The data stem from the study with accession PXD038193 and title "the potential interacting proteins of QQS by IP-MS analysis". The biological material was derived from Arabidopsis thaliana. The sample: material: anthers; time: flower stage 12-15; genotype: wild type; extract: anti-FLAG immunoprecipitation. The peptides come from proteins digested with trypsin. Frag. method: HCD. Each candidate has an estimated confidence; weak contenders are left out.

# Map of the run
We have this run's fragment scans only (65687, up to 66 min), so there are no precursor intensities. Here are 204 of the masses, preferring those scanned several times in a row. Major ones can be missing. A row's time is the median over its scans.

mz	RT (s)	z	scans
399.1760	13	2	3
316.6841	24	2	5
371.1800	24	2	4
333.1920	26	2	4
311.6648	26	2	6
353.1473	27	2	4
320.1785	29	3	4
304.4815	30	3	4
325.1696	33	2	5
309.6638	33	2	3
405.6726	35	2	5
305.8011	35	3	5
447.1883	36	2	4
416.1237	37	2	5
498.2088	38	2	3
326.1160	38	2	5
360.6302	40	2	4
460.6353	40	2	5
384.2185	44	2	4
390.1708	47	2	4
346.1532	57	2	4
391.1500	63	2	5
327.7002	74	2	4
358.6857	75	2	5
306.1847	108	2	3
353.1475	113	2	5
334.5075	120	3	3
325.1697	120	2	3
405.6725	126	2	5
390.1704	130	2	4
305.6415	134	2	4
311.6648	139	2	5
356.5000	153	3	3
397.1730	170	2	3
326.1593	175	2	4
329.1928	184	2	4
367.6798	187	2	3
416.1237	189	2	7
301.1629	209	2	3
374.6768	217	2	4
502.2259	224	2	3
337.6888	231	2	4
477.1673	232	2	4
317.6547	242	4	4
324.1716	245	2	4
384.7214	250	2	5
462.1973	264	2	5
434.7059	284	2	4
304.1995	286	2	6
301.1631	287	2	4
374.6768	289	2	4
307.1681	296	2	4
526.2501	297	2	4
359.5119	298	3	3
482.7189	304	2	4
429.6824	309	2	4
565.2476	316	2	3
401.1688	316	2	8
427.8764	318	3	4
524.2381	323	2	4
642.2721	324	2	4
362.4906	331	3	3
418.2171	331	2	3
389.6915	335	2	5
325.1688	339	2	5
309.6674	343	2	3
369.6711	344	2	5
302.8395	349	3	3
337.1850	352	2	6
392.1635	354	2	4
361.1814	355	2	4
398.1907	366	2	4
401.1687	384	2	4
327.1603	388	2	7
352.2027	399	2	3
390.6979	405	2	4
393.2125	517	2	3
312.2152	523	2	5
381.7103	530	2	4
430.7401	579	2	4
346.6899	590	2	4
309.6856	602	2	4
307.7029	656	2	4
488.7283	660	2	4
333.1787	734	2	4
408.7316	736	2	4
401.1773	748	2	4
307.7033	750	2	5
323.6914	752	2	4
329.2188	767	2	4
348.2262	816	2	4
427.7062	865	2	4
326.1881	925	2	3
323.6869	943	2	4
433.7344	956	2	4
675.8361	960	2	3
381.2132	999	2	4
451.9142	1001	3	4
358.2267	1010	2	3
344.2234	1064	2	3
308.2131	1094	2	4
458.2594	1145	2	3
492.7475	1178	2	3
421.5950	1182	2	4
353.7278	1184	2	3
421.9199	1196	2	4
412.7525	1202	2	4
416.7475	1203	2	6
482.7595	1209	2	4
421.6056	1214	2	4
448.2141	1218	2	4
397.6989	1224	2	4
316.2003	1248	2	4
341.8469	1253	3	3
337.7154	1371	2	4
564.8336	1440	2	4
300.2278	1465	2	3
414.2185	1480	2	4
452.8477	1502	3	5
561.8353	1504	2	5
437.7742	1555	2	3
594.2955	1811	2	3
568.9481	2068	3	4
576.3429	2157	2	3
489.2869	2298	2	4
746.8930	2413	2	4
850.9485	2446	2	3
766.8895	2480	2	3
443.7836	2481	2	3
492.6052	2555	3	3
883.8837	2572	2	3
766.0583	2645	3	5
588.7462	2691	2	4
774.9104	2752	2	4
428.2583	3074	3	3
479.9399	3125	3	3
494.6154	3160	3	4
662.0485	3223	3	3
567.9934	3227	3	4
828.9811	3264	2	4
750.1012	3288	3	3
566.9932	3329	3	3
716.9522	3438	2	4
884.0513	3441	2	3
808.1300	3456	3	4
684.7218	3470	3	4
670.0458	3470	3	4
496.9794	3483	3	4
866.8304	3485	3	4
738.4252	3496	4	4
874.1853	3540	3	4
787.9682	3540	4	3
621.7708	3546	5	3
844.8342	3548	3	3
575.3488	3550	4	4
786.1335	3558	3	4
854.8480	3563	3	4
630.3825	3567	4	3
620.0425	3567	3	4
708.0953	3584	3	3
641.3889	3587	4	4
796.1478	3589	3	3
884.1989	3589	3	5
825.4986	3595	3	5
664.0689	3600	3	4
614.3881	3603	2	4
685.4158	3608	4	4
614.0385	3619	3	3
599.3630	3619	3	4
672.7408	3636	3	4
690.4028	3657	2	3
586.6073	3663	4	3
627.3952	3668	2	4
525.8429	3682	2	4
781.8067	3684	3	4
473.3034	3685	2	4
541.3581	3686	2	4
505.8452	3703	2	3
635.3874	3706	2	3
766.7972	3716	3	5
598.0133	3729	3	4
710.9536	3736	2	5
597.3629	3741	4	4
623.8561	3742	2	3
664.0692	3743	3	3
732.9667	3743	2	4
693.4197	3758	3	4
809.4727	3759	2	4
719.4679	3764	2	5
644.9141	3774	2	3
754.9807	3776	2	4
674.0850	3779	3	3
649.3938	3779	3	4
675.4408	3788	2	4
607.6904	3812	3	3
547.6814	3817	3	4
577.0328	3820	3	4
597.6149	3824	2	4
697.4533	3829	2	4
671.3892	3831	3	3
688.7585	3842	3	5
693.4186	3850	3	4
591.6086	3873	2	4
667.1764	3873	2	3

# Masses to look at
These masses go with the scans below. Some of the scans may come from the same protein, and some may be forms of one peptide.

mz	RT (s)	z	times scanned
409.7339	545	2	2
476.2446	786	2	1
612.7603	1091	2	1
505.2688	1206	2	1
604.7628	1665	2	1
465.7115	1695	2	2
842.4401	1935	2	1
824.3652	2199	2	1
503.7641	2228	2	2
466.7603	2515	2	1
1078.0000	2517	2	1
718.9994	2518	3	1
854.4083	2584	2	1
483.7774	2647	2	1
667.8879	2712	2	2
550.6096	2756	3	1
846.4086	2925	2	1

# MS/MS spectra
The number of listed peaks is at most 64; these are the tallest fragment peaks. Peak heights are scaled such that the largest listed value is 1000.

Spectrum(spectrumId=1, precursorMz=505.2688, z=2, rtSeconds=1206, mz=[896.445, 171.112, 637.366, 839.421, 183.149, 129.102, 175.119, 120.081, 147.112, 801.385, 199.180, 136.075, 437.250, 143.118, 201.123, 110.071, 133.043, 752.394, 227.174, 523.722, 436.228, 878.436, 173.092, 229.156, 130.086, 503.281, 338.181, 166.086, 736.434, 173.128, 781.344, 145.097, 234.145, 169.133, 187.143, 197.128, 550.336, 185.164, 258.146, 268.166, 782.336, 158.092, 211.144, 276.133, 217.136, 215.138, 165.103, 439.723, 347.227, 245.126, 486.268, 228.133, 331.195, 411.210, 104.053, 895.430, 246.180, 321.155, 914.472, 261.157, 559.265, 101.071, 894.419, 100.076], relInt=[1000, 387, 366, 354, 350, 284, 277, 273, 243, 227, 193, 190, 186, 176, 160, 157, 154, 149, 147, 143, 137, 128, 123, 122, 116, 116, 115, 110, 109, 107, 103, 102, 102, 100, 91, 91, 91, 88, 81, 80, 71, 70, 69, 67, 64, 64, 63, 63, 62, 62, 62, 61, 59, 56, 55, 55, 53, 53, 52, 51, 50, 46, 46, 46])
Interpreted peaks:
175.119 y1
338.181 y2
437.250 y3
550.336 y4
637.366 y5
752.394 y6
839.421 y7
896.445 y8
171.112 b2
258.146 b3
158.092 y1-NH3
321.155 y2-NH3
411.210 y7-H2O 2+
878.436 y8-H2O
439.723 y8-H2O 2+
143.118 a2
173.128 int SL-CO
201.123 int SL
136.075 imm(Y)
Putative IDs: {"IGSDSLVYR": 0.99}
Source protein: Mannose-6-phosphate isomerase 1 (PMI1, Q9M884)

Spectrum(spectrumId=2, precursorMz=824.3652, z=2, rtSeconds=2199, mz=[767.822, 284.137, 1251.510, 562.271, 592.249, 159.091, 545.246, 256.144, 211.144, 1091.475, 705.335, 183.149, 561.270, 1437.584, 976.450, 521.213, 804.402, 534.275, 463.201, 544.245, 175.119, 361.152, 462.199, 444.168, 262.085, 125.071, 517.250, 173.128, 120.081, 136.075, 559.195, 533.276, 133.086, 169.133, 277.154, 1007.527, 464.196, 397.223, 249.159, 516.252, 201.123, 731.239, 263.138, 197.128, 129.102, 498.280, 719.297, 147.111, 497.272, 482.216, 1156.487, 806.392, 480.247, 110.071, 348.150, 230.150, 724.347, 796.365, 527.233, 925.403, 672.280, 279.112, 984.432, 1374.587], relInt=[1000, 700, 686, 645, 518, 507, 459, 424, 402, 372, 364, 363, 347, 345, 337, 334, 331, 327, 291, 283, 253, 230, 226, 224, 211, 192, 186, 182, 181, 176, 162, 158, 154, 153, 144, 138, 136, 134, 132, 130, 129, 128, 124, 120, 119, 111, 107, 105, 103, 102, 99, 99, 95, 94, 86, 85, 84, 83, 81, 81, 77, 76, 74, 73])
Interpreted peaks:
175.119 y1
464.196 y3
521.213 y4
592.249 y5
705.335 y6
804.402 y7
976.450 y9
1091.475 y10
1251.510 y11
1437.584 y12
719.297 y12 2+
767.822 y13 2+
211.144 b2
397.223 b3
672.280 b5
183.149 a2
256.144 int PW-CO
284.137 int PW
444.168 int PWC(cam)
559.195 int PWC(cam)D
731.239 int PWC(cam)DGD
159.091 imm(W)
Putative IDs: {"IPWC(cam)DGDVIAGC(cam)ER": 0.99}
Source protein: Mitochondrial fission 1 protein A (FIS1A, Q9M1J1)

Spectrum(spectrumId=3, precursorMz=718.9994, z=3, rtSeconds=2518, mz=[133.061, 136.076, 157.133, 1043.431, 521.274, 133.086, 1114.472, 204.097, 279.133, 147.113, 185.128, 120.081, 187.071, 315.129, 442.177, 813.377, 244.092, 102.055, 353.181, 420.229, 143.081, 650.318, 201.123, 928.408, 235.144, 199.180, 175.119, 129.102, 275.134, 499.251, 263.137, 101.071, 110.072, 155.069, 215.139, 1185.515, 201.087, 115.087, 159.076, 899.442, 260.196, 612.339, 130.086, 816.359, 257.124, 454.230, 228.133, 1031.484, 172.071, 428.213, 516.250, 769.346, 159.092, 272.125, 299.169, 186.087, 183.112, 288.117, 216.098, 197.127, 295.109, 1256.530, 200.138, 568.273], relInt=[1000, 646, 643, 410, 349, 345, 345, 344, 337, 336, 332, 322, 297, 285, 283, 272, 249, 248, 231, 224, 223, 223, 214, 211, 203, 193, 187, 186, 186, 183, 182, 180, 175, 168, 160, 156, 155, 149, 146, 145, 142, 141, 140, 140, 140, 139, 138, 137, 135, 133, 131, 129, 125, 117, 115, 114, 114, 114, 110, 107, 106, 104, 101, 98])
Interpreted peaks:
147.113 y1
260.196 y2
420.229 y3
521.274 y4
650.318 y5
813.377 y6
928.408 y7
1043.431 y8
1114.472 y9
1185.515 y10
1256.530 y11
185.128 b2
299.169 b3
428.213 b4
499.251 b5
612.339 b6
899.442 b9
129.102 y1-H2O
130.086 y1-NH3
157.133 a2
272.125 int AEA
288.117 int SAE
315.129 int NEA
102.055 imm(E)
136.076 imm(Y)
Putative IDs: {"AINEALSAEAAADDYETC(cam)LK": 0.99}
Source protein: 6-phosphogluconolactonase 3, chloroplastic (PGL3, Q84WW2)

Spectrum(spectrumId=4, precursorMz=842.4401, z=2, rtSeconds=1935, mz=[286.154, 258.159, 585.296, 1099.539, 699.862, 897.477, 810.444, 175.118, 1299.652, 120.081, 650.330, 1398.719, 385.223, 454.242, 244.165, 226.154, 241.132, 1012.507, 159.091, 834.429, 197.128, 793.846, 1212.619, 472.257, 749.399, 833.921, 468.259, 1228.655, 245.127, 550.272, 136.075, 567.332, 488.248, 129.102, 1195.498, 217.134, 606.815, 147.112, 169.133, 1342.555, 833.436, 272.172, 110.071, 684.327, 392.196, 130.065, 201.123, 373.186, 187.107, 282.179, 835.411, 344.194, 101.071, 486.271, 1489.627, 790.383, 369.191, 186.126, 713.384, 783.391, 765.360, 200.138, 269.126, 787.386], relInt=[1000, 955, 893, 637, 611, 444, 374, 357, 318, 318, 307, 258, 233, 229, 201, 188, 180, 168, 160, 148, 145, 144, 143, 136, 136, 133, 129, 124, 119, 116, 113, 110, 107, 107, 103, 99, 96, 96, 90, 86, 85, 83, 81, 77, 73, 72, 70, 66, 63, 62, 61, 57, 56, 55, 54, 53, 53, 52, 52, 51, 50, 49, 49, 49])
Interpreted peaks:
175.118 y1
488.248 y4
585.296 y5
713.384 y6
810.444 y7
897.477 y8
1012.507 y9
1099.539 y10
550.272 y10 2+
1212.619 y11
606.815 y11 2+
1299.652 y12
650.330 y12 2+
1398.719 y13
699.862 y13 2+
749.399 y14 2+
286.154 b2
385.223 b3
472.257 b4
373.186 y3-H2O
454.242 b4-H2O
567.332 b5-H2O
258.159 a2
833.436 p-H2O 2+
833.921 p-NH3 2+
187.107 int VS
201.123 int SI
226.154 int PK
159.091 imm(W)
834.429 p-NH3 2+ isotope
Putative IDs: {"WVVSISDSPKPPSER": 0.99}
Source protein: 6-phosphogluconolactonase 3, chloroplastic (PGL3, Q84WW2)

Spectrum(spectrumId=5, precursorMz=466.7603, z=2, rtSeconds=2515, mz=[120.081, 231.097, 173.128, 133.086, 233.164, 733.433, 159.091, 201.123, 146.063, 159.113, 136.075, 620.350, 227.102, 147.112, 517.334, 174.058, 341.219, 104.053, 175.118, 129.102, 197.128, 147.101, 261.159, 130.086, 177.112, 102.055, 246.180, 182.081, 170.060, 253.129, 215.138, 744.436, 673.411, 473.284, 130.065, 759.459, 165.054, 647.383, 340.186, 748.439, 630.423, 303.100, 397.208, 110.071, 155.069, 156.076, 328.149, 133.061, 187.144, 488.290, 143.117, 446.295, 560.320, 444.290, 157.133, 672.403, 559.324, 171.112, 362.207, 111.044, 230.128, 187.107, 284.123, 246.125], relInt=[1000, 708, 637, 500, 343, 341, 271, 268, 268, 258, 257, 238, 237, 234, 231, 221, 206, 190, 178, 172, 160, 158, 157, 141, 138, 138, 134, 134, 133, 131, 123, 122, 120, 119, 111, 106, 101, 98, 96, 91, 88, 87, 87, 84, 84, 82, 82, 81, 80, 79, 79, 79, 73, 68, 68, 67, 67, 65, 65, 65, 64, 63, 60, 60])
Interpreted peaks:
147.112 y1
246.180 y2
446.295 y4
517.334 y5
630.423 y6
759.459 y7
174.058 b1
303.100 b2
129.102 y1-H2O
130.086 y1-NH3
215.138 y4-NH3 2+
146.063 a1
102.055 imm(E)
104.053 imm(M)
Putative IDs: {"(ac)-MEIATVVK": 0.99}
Source protein: Mannose-6-phosphate isomerase 1 (PMI1, Q9M884)

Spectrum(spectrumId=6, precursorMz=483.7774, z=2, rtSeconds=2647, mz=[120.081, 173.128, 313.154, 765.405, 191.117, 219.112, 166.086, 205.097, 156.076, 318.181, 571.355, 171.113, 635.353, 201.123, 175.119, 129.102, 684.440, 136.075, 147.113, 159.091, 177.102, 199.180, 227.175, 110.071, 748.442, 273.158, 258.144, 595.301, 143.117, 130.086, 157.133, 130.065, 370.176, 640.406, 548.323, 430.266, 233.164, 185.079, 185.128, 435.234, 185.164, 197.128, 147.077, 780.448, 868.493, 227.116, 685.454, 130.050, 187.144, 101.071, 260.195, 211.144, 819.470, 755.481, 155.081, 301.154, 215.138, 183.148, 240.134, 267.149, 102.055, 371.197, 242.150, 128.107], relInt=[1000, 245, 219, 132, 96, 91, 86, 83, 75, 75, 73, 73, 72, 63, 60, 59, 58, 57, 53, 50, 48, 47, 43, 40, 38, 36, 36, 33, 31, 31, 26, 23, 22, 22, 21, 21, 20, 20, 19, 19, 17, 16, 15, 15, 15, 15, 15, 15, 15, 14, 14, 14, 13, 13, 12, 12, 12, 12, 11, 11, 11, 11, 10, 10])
Interpreted peaks:
175.119 y1
435.234 y3
548.323 y4
635.353 y5
318.181 y5 2+
748.442 y6
819.470 y7
219.112 b2
571.355 y5-CH4SO
684.440 y6-CH4SO
755.481 y7-CH4SO
191.117 a2
157.133 int AI-CO
173.128 int IS-CO
185.128 int AI
199.180 int LL-CO
201.123 int IS
227.175 int LL
120.081 imm(F)
Putative IDs: {"FAISLLM(ox)R": 0.90}
Source protein: Exocyst complex component EXO84B (EXO84B, Q9LTB0)

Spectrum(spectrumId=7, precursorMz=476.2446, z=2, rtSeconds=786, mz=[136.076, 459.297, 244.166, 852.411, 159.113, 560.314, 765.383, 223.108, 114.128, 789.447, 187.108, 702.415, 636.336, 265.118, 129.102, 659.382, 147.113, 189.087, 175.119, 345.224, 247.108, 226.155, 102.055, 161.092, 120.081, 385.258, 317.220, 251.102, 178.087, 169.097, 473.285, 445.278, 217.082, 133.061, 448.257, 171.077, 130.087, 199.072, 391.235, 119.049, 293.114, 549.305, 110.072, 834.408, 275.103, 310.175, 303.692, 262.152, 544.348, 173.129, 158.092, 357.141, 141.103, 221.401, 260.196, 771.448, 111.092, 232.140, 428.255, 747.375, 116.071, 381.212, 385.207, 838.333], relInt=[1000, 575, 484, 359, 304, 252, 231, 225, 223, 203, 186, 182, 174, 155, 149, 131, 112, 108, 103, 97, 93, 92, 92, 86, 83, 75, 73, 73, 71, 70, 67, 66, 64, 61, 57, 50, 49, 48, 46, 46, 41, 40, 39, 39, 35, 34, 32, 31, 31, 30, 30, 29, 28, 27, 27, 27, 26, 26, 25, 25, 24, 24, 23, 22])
Interpreted peaks:
147.113 y1
244.166 y2
391.235 y3
448.257 y4
549.305 y5
636.336 y6
765.383 y7
852.411 y8
187.108 b2
129.102 y1-H2O
130.087 y1-NH3
226.155 y2-H2O
747.375 y7-H2O
834.408 y8-H2O
169.097 b2-H2O
159.113 a2
102.055 imm(E)
120.081 imm(F)
Putative IDs: {"VSESTGFPK": 0.99}
Source protein: 6-phosphogluconolactonase 3, chloroplastic (PGL3, Q84WW2)

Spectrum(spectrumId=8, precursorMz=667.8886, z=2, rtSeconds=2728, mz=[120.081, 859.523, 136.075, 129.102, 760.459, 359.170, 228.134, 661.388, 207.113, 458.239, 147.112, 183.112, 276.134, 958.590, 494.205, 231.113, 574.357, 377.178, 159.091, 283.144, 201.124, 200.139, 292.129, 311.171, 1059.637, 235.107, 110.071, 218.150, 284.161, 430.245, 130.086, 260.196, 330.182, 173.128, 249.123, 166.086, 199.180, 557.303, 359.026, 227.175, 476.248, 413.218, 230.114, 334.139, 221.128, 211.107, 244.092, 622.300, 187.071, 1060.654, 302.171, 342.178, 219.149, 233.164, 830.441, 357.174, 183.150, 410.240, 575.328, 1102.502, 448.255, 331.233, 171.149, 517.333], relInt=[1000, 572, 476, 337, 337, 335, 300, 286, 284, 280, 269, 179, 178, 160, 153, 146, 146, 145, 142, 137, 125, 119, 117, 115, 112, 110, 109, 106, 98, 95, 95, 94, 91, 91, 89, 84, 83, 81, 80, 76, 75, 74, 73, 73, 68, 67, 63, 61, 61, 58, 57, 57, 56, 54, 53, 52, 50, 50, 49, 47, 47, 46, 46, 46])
Interpreted peaks:
147.112 y1
260.196 y2
517.333 y5
574.357 y6
661.388 y7
760.459 y8
859.523 y9
958.590 y10
1059.637 y11
276.134 b3
377.178 b4
476.248 b5
129.102 y1-H2O
130.086 y1-NH3
359.170 b4-H2O
458.239 b5-H2O
557.303 b6-H2O
448.255 a5
173.128 int TV-CO
183.112 int TV-H2O
199.180 int LI-CO
201.124 int TV
221.128 int FT-CO
227.175 int LI
231.113 int FT-H2O
249.123 int FT
120.081 imm(F)
Putative IDs: {"GAFTVVVSGGSLIK": 0.99}
Source protein: 6-phosphogluconolactonase 3, chloroplastic (PGL3, Q84WW2)

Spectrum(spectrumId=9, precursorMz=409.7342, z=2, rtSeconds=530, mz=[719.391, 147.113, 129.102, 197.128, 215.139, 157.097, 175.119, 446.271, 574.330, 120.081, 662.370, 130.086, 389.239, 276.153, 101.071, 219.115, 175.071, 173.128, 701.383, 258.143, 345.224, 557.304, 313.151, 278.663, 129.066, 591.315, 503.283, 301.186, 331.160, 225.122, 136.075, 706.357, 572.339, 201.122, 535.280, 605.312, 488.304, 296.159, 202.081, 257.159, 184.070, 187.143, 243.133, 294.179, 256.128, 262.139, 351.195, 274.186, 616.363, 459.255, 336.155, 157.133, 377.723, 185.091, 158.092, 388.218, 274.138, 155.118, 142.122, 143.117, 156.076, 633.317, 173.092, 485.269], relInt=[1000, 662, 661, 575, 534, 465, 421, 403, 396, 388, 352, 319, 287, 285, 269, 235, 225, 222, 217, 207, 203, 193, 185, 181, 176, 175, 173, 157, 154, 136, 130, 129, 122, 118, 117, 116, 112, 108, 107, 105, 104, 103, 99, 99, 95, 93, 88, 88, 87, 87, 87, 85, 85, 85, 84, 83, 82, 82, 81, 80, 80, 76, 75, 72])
Interpreted peaks:
147.113 y1
276.153 y2
389.239 y3
488.304 y4
662.370 y6
719.391 y7
157.097 b2
331.160 b4
130.086 y1-NH3
258.143 y2-H2O
701.383 y7-H2O
351.195 y7-H2O 2+
313.151 b4-H2O
129.102 a2
256.128 int SSV-H2O
274.138 int SSV
Putative IDs: {"VGSSVIEK": 0.99}
Source protein: Chaperone protein ClpC1, chloroplastic (CLPC1, Q9FI56) (or a close relative)

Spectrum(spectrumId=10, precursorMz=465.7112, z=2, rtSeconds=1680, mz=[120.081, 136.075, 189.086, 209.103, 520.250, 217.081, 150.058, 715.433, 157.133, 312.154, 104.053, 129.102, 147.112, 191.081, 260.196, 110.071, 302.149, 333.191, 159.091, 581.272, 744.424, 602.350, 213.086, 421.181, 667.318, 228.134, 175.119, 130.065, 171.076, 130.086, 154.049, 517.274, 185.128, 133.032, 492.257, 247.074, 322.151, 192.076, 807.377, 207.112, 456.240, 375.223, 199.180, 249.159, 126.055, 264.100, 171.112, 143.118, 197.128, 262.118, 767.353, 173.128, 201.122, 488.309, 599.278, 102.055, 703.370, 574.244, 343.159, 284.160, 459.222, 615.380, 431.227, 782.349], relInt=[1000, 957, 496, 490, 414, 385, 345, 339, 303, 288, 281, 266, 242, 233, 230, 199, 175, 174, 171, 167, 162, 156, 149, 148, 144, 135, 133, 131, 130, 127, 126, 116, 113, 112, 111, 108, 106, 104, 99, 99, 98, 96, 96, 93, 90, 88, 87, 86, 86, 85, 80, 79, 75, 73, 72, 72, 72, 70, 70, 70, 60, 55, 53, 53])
Interpreted peaks:
150.058 y1
264.100 y2
209.103 b2
421.181 b4
520.250 b5
667.318 b6
247.074 y2-NH3
492.257 a5
312.154 int PDV
459.222 int PDVF
104.053 imm(M)
110.071 imm(H)
120.081 imm(F)
Putative IDs: {"AHPDVFNM": 0.98}
Source protein: Chaperone protein ClpC1, chloroplastic (CLPC1, Q9FI56) (or a close relative)

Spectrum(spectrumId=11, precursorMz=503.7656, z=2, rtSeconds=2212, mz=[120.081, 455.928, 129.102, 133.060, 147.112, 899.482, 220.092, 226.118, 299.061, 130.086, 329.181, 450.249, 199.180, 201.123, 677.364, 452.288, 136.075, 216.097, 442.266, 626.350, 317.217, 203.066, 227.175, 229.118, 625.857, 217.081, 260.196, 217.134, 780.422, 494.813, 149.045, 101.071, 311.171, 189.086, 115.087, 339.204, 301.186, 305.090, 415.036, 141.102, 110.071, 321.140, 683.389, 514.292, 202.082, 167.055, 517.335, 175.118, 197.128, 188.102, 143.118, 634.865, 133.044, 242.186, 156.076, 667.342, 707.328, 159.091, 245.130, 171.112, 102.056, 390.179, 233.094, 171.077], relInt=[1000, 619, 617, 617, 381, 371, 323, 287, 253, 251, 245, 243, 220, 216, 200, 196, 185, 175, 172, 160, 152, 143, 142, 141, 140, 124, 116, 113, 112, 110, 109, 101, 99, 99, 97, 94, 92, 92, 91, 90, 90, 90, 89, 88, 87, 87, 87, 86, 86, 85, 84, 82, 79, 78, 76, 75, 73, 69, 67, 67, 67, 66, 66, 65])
Interpreted peaks:
133.060 y1
220.092 y2
321.140 y3
216.097 b2
329.181 b3
442.266 b4
202.082 y2-H2O
203.066 y2-NH3
311.171 b3-H2O
188.102 a2
301.186 a3
Putative IDs: {"NTLLIMTSN": 0.99}
Source protein: Chaperone protein ClpC1, chloroplastic (CLPC1, Q9FI56) (or a close relative)

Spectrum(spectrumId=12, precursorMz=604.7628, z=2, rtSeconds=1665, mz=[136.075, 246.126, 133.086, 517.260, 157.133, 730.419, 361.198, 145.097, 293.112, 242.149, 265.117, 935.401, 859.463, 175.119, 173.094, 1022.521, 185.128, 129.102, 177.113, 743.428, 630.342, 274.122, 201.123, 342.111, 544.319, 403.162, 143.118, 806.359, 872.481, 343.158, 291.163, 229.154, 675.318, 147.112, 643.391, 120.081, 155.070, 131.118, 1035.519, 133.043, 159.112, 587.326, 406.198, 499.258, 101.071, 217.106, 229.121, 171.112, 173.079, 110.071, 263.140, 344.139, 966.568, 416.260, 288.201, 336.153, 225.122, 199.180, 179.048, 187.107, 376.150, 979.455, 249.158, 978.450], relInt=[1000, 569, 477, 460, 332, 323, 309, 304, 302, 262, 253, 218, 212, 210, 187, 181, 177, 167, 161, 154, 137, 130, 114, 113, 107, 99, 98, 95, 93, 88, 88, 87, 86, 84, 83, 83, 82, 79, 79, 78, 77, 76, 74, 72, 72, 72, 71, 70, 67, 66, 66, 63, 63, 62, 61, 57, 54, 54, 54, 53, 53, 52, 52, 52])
Interpreted peaks:
175.119 y1
361.198 y2
675.318 y5
806.359 y6
935.401 y7
274.122 b2
403.162 b3
133.043 a1
246.126 a2
101.071 imm(Q)
Putative IDs: {"C(cam)IEMQADWR": 0.99}
Source protein: Mitochondrial fission 1 protein A (FIS1A, Q9M1J1)

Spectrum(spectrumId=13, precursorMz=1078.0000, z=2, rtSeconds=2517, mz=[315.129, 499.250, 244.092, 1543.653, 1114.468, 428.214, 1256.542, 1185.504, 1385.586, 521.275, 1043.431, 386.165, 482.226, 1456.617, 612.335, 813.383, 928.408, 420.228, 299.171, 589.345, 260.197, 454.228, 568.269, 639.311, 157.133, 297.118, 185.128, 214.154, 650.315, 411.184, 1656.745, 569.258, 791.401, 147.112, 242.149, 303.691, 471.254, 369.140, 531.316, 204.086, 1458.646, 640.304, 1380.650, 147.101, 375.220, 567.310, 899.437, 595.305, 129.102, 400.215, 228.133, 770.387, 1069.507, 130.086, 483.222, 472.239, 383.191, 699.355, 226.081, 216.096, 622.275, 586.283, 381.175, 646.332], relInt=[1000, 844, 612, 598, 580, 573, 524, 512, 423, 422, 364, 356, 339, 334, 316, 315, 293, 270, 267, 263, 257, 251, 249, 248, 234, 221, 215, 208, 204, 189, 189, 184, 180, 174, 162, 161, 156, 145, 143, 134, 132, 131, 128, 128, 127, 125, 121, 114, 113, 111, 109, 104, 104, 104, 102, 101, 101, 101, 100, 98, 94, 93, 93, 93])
The same neutral mass as scan 3, in a different charge state and at about the same time. Shared peaks include scan 3's y4, y5, y6, y7, y8, y9, y10 and y11.
Interpreted peaks:
147.112 y1
260.197 y2
420.228 y3
521.275 y4
650.315 y5
813.383 y6
928.408 y7
1043.431 y8
1114.468 y9
1185.504 y10
1256.542 y11
1385.586 y12
1456.617 y13
1543.653 y14
1656.745 y15
185.128 b2
299.171 b3
428.214 b4
499.250 b5
612.335 b6
899.437 b9
129.102 y1-H2O
130.086 y1-NH3
411.184 b4-NH3
482.226 b5-NH3
595.305 b6-NH3
157.133 a2
400.215 a4
471.254 a5
216.096 int NE-CO
226.081 int NE-H2O
228.133 int IN
244.092 int NE
297.118 int NEA-H2O
315.129 int NEA
Putative IDs: {"AINEALSAEAAADDYETC(cam)LK": 0.99}
Source protein: 6-phosphogluconolactonase 3, chloroplastic (PGL3, Q84WW2)

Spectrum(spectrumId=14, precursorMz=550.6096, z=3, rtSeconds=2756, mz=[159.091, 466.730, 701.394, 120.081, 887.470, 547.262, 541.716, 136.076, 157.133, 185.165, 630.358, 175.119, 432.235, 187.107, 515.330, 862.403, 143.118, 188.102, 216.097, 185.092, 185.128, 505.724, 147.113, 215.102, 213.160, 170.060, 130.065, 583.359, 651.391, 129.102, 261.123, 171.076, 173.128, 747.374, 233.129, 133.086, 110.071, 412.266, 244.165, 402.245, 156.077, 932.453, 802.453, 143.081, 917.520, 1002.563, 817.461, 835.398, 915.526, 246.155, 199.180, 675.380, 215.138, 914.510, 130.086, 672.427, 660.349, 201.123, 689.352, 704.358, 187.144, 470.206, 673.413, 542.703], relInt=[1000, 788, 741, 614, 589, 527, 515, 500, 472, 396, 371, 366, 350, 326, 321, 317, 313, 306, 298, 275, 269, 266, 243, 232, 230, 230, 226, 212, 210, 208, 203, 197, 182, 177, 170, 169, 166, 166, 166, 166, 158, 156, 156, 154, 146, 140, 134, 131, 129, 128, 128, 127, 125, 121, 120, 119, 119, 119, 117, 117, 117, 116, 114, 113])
Interpreted peaks:
175.119 y1
246.155 y2
432.235 y3
547.262 y4
660.349 y5
747.374 y6
862.403 y7
213.160 b2
689.352 b6
185.165 a2
136.076 imm(Y)
159.091 imm(W)
Putative IDs: {"LVESPYVDSIDWAR": 0.99}
Source protein: 6-phosphogluconolactonase 3, chloroplastic (PGL3, Q84WW2)

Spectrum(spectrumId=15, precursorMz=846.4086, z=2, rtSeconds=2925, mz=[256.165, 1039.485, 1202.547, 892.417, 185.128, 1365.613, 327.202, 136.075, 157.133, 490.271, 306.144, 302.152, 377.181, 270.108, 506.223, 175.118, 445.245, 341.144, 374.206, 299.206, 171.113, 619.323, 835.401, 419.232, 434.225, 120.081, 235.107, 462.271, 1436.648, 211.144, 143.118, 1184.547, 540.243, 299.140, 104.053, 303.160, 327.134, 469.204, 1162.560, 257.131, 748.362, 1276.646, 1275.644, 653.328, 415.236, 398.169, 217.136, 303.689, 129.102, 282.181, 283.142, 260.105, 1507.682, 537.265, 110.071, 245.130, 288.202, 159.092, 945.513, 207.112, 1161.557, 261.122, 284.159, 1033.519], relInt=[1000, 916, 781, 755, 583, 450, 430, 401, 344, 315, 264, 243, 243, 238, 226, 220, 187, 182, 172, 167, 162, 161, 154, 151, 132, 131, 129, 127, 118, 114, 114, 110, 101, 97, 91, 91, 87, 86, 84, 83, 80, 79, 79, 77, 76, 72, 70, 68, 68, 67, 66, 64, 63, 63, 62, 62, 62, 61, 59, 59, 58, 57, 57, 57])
Interpreted peaks:
175.118 y1
288.202 y2
619.323 y5
748.362 y6
835.401 y7
892.417 y8
1039.485 y9
1365.613 y11
1436.648 y12
1507.682 y13
185.128 b2
256.165 b3
327.202 b4
653.328 b6
157.133 a2
299.206 a4
207.112 int AY-CO
217.136 int MI-CO
235.107 int AY
245.130 int MI
299.140 int YY-CO
306.144 int AAY
327.134 int YY
398.169 int AYY
469.204 int AAYY
104.053 imm(M)
120.081 imm(F)
136.075 imm(Y)
Putative IDs: {"ALAAYYFGSEEAMIR": 0.99}
Source protein: Chaperone protein ClpC1, chloroplastic (CLPC1, Q9FI56) (or a close relative)

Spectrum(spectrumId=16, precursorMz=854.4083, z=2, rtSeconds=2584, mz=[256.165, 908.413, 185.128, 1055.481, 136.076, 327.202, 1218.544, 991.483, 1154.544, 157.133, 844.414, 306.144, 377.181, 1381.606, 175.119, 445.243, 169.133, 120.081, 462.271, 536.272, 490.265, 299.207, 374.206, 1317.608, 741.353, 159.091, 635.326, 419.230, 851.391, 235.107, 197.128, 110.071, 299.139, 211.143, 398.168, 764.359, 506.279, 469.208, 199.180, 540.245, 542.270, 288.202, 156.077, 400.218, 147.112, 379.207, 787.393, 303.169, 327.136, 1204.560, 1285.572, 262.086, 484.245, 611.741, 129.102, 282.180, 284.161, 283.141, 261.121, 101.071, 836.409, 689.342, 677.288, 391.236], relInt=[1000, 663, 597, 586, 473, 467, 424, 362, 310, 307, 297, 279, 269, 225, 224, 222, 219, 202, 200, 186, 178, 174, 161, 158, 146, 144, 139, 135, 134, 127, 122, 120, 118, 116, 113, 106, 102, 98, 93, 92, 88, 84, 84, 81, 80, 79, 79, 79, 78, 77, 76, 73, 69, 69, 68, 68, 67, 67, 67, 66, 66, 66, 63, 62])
Compared with scan 15, the neutral mass is about 16.00 Da heavier. Shared peaks include scan 15's b2, b3, b4, y1 and y2. Shifted by that mass: that scan's y6 to 764.359, y7 to 851.391, y8 to 908.413, y9 to 1055.481, y11 to 1381.606.
Interpreted peaks:
175.119 y1
288.202 y2
506.279 y4
764.359 y6
851.391 y7
908.413 y8
1055.481 y9
1218.544 y10
1381.606 y11
185.128 b2
256.165 b3
327.202 b4
490.265 b5
787.393 y7-CH4SO
844.414 y8-CH4SO
991.483 y9-CH4SO
1154.544 y10-CH4SO
1317.608 y11-CH4SO
157.133 a2
299.207 a4
462.271 a5
235.107 int AY
299.139 int YY-CO
306.144 int AAY
327.136 int YY
398.168 int AYY
419.230 int LAAY
469.208 int AAYY
120.081 imm(F)
136.076 imm(Y)
Putative IDs: {"ALAAYYFGSEEAM(ox)IR": 0.99}
Source protein: Chaperone protein ClpC1, chloroplastic (CLPC1, Q9FI56) (or a close relative)

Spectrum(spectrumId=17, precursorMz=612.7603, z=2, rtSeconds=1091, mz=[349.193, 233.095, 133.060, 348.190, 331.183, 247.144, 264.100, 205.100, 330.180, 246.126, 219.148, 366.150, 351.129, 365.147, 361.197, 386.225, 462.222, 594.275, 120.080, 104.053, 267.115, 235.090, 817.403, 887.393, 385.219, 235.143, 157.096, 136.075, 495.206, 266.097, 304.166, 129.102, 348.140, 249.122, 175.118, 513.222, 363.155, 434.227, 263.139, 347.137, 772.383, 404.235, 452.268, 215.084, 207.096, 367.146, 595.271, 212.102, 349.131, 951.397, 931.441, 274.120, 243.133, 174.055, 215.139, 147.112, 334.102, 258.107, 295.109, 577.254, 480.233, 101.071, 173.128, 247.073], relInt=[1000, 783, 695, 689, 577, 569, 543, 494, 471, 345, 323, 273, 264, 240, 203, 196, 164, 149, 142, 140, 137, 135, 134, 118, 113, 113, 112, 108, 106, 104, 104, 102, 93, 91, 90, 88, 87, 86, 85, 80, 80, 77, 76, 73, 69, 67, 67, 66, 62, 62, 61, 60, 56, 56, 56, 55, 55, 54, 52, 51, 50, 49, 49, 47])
Relative to scan 12, this peptide measures about 16.00 Da heavier. Recurring here: that scan's b2, y1 and y2. Moved by the same mass: scan 12's y7 to 951.397.
Interpreted peaks:
175.118 y1
361.197 y2
951.397 y7
274.120 b2
246.126 a2
101.071 imm(Q)
104.053 imm(M)
Putative IDs: {"C(cam)IEM(ox)QADWR": 0.90}
Source protein: Mitochondrial fission 1 protein A (FIS1A, Q9M1J1)

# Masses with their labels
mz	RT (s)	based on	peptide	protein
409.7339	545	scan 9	VGSSVIEK	CLPC1 (or a close relative)
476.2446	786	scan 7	VSESTGFPK	PGL3
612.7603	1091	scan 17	C(cam)IEM(ox)QADWR	FIS1A
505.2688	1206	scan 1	IGSDSLVYR	PMI1
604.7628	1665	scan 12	C(cam)IEMQADWR	FIS1A
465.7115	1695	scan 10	AHPDVFNM	CLPC1 (or a close relative)
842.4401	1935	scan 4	WVVSISDSPKPPSER	PGL3
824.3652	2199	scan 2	IPWC(cam)DGDVIAGC(cam)ER	FIS1A
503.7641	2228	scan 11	NTLLIMTSN	CLPC1 (or a close relative)
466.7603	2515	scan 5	(ac)-MEIATVVK	PMI1
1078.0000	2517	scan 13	AINEALSAEAAADDYETC(cam)LK	PGL3
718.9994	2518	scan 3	AINEALSAEAAADDYETC(cam)LK	PGL3
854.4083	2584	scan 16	ALAAYYFGSEEAM(ox)IR	CLPC1 (or a close relative)
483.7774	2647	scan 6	FAISLLM(ox)R	EXO84B
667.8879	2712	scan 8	GAFTVVVSGGSLIK	PGL3
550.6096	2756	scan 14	LVESPYVDSIDWAR	PGL3
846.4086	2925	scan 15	ALAAYYFGSEEAMIR	CLPC1 (or a close relative)

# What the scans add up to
- Scans 1 and 5: 2 peptides of Mannose-6-phosphate isomerase 1 (PMI1, Q9M884). These scans cover residues 1-8 and 35-43 of its 432 residues.
- Scans 2, 12 and 17: 2 peptides of Mitochondrial fission 1 protein A (FIS1A, Q9M1J1). These scans cover residues 22-35 and 116-124 of its 170 residues.
- Scans 3, 4, 7, 8, 13 and 14: 5 peptides of 6-phosphogluconolactonase 3, chloroplastic (PGL3, Q84WW2). These scans cover residues 112-125, 130-143, 183-202, 212-220 and 250-264 of its 325 residues.
- Scans 9, 10, 11, 15 and 16: 4 peptides of Chaperone protein ClpC1, chloroplastic (CLPC1, Q9FI56). These scans cover residues 657-671, 722-729 and 751-767 of its 929 residues. Each could also come from a close relative.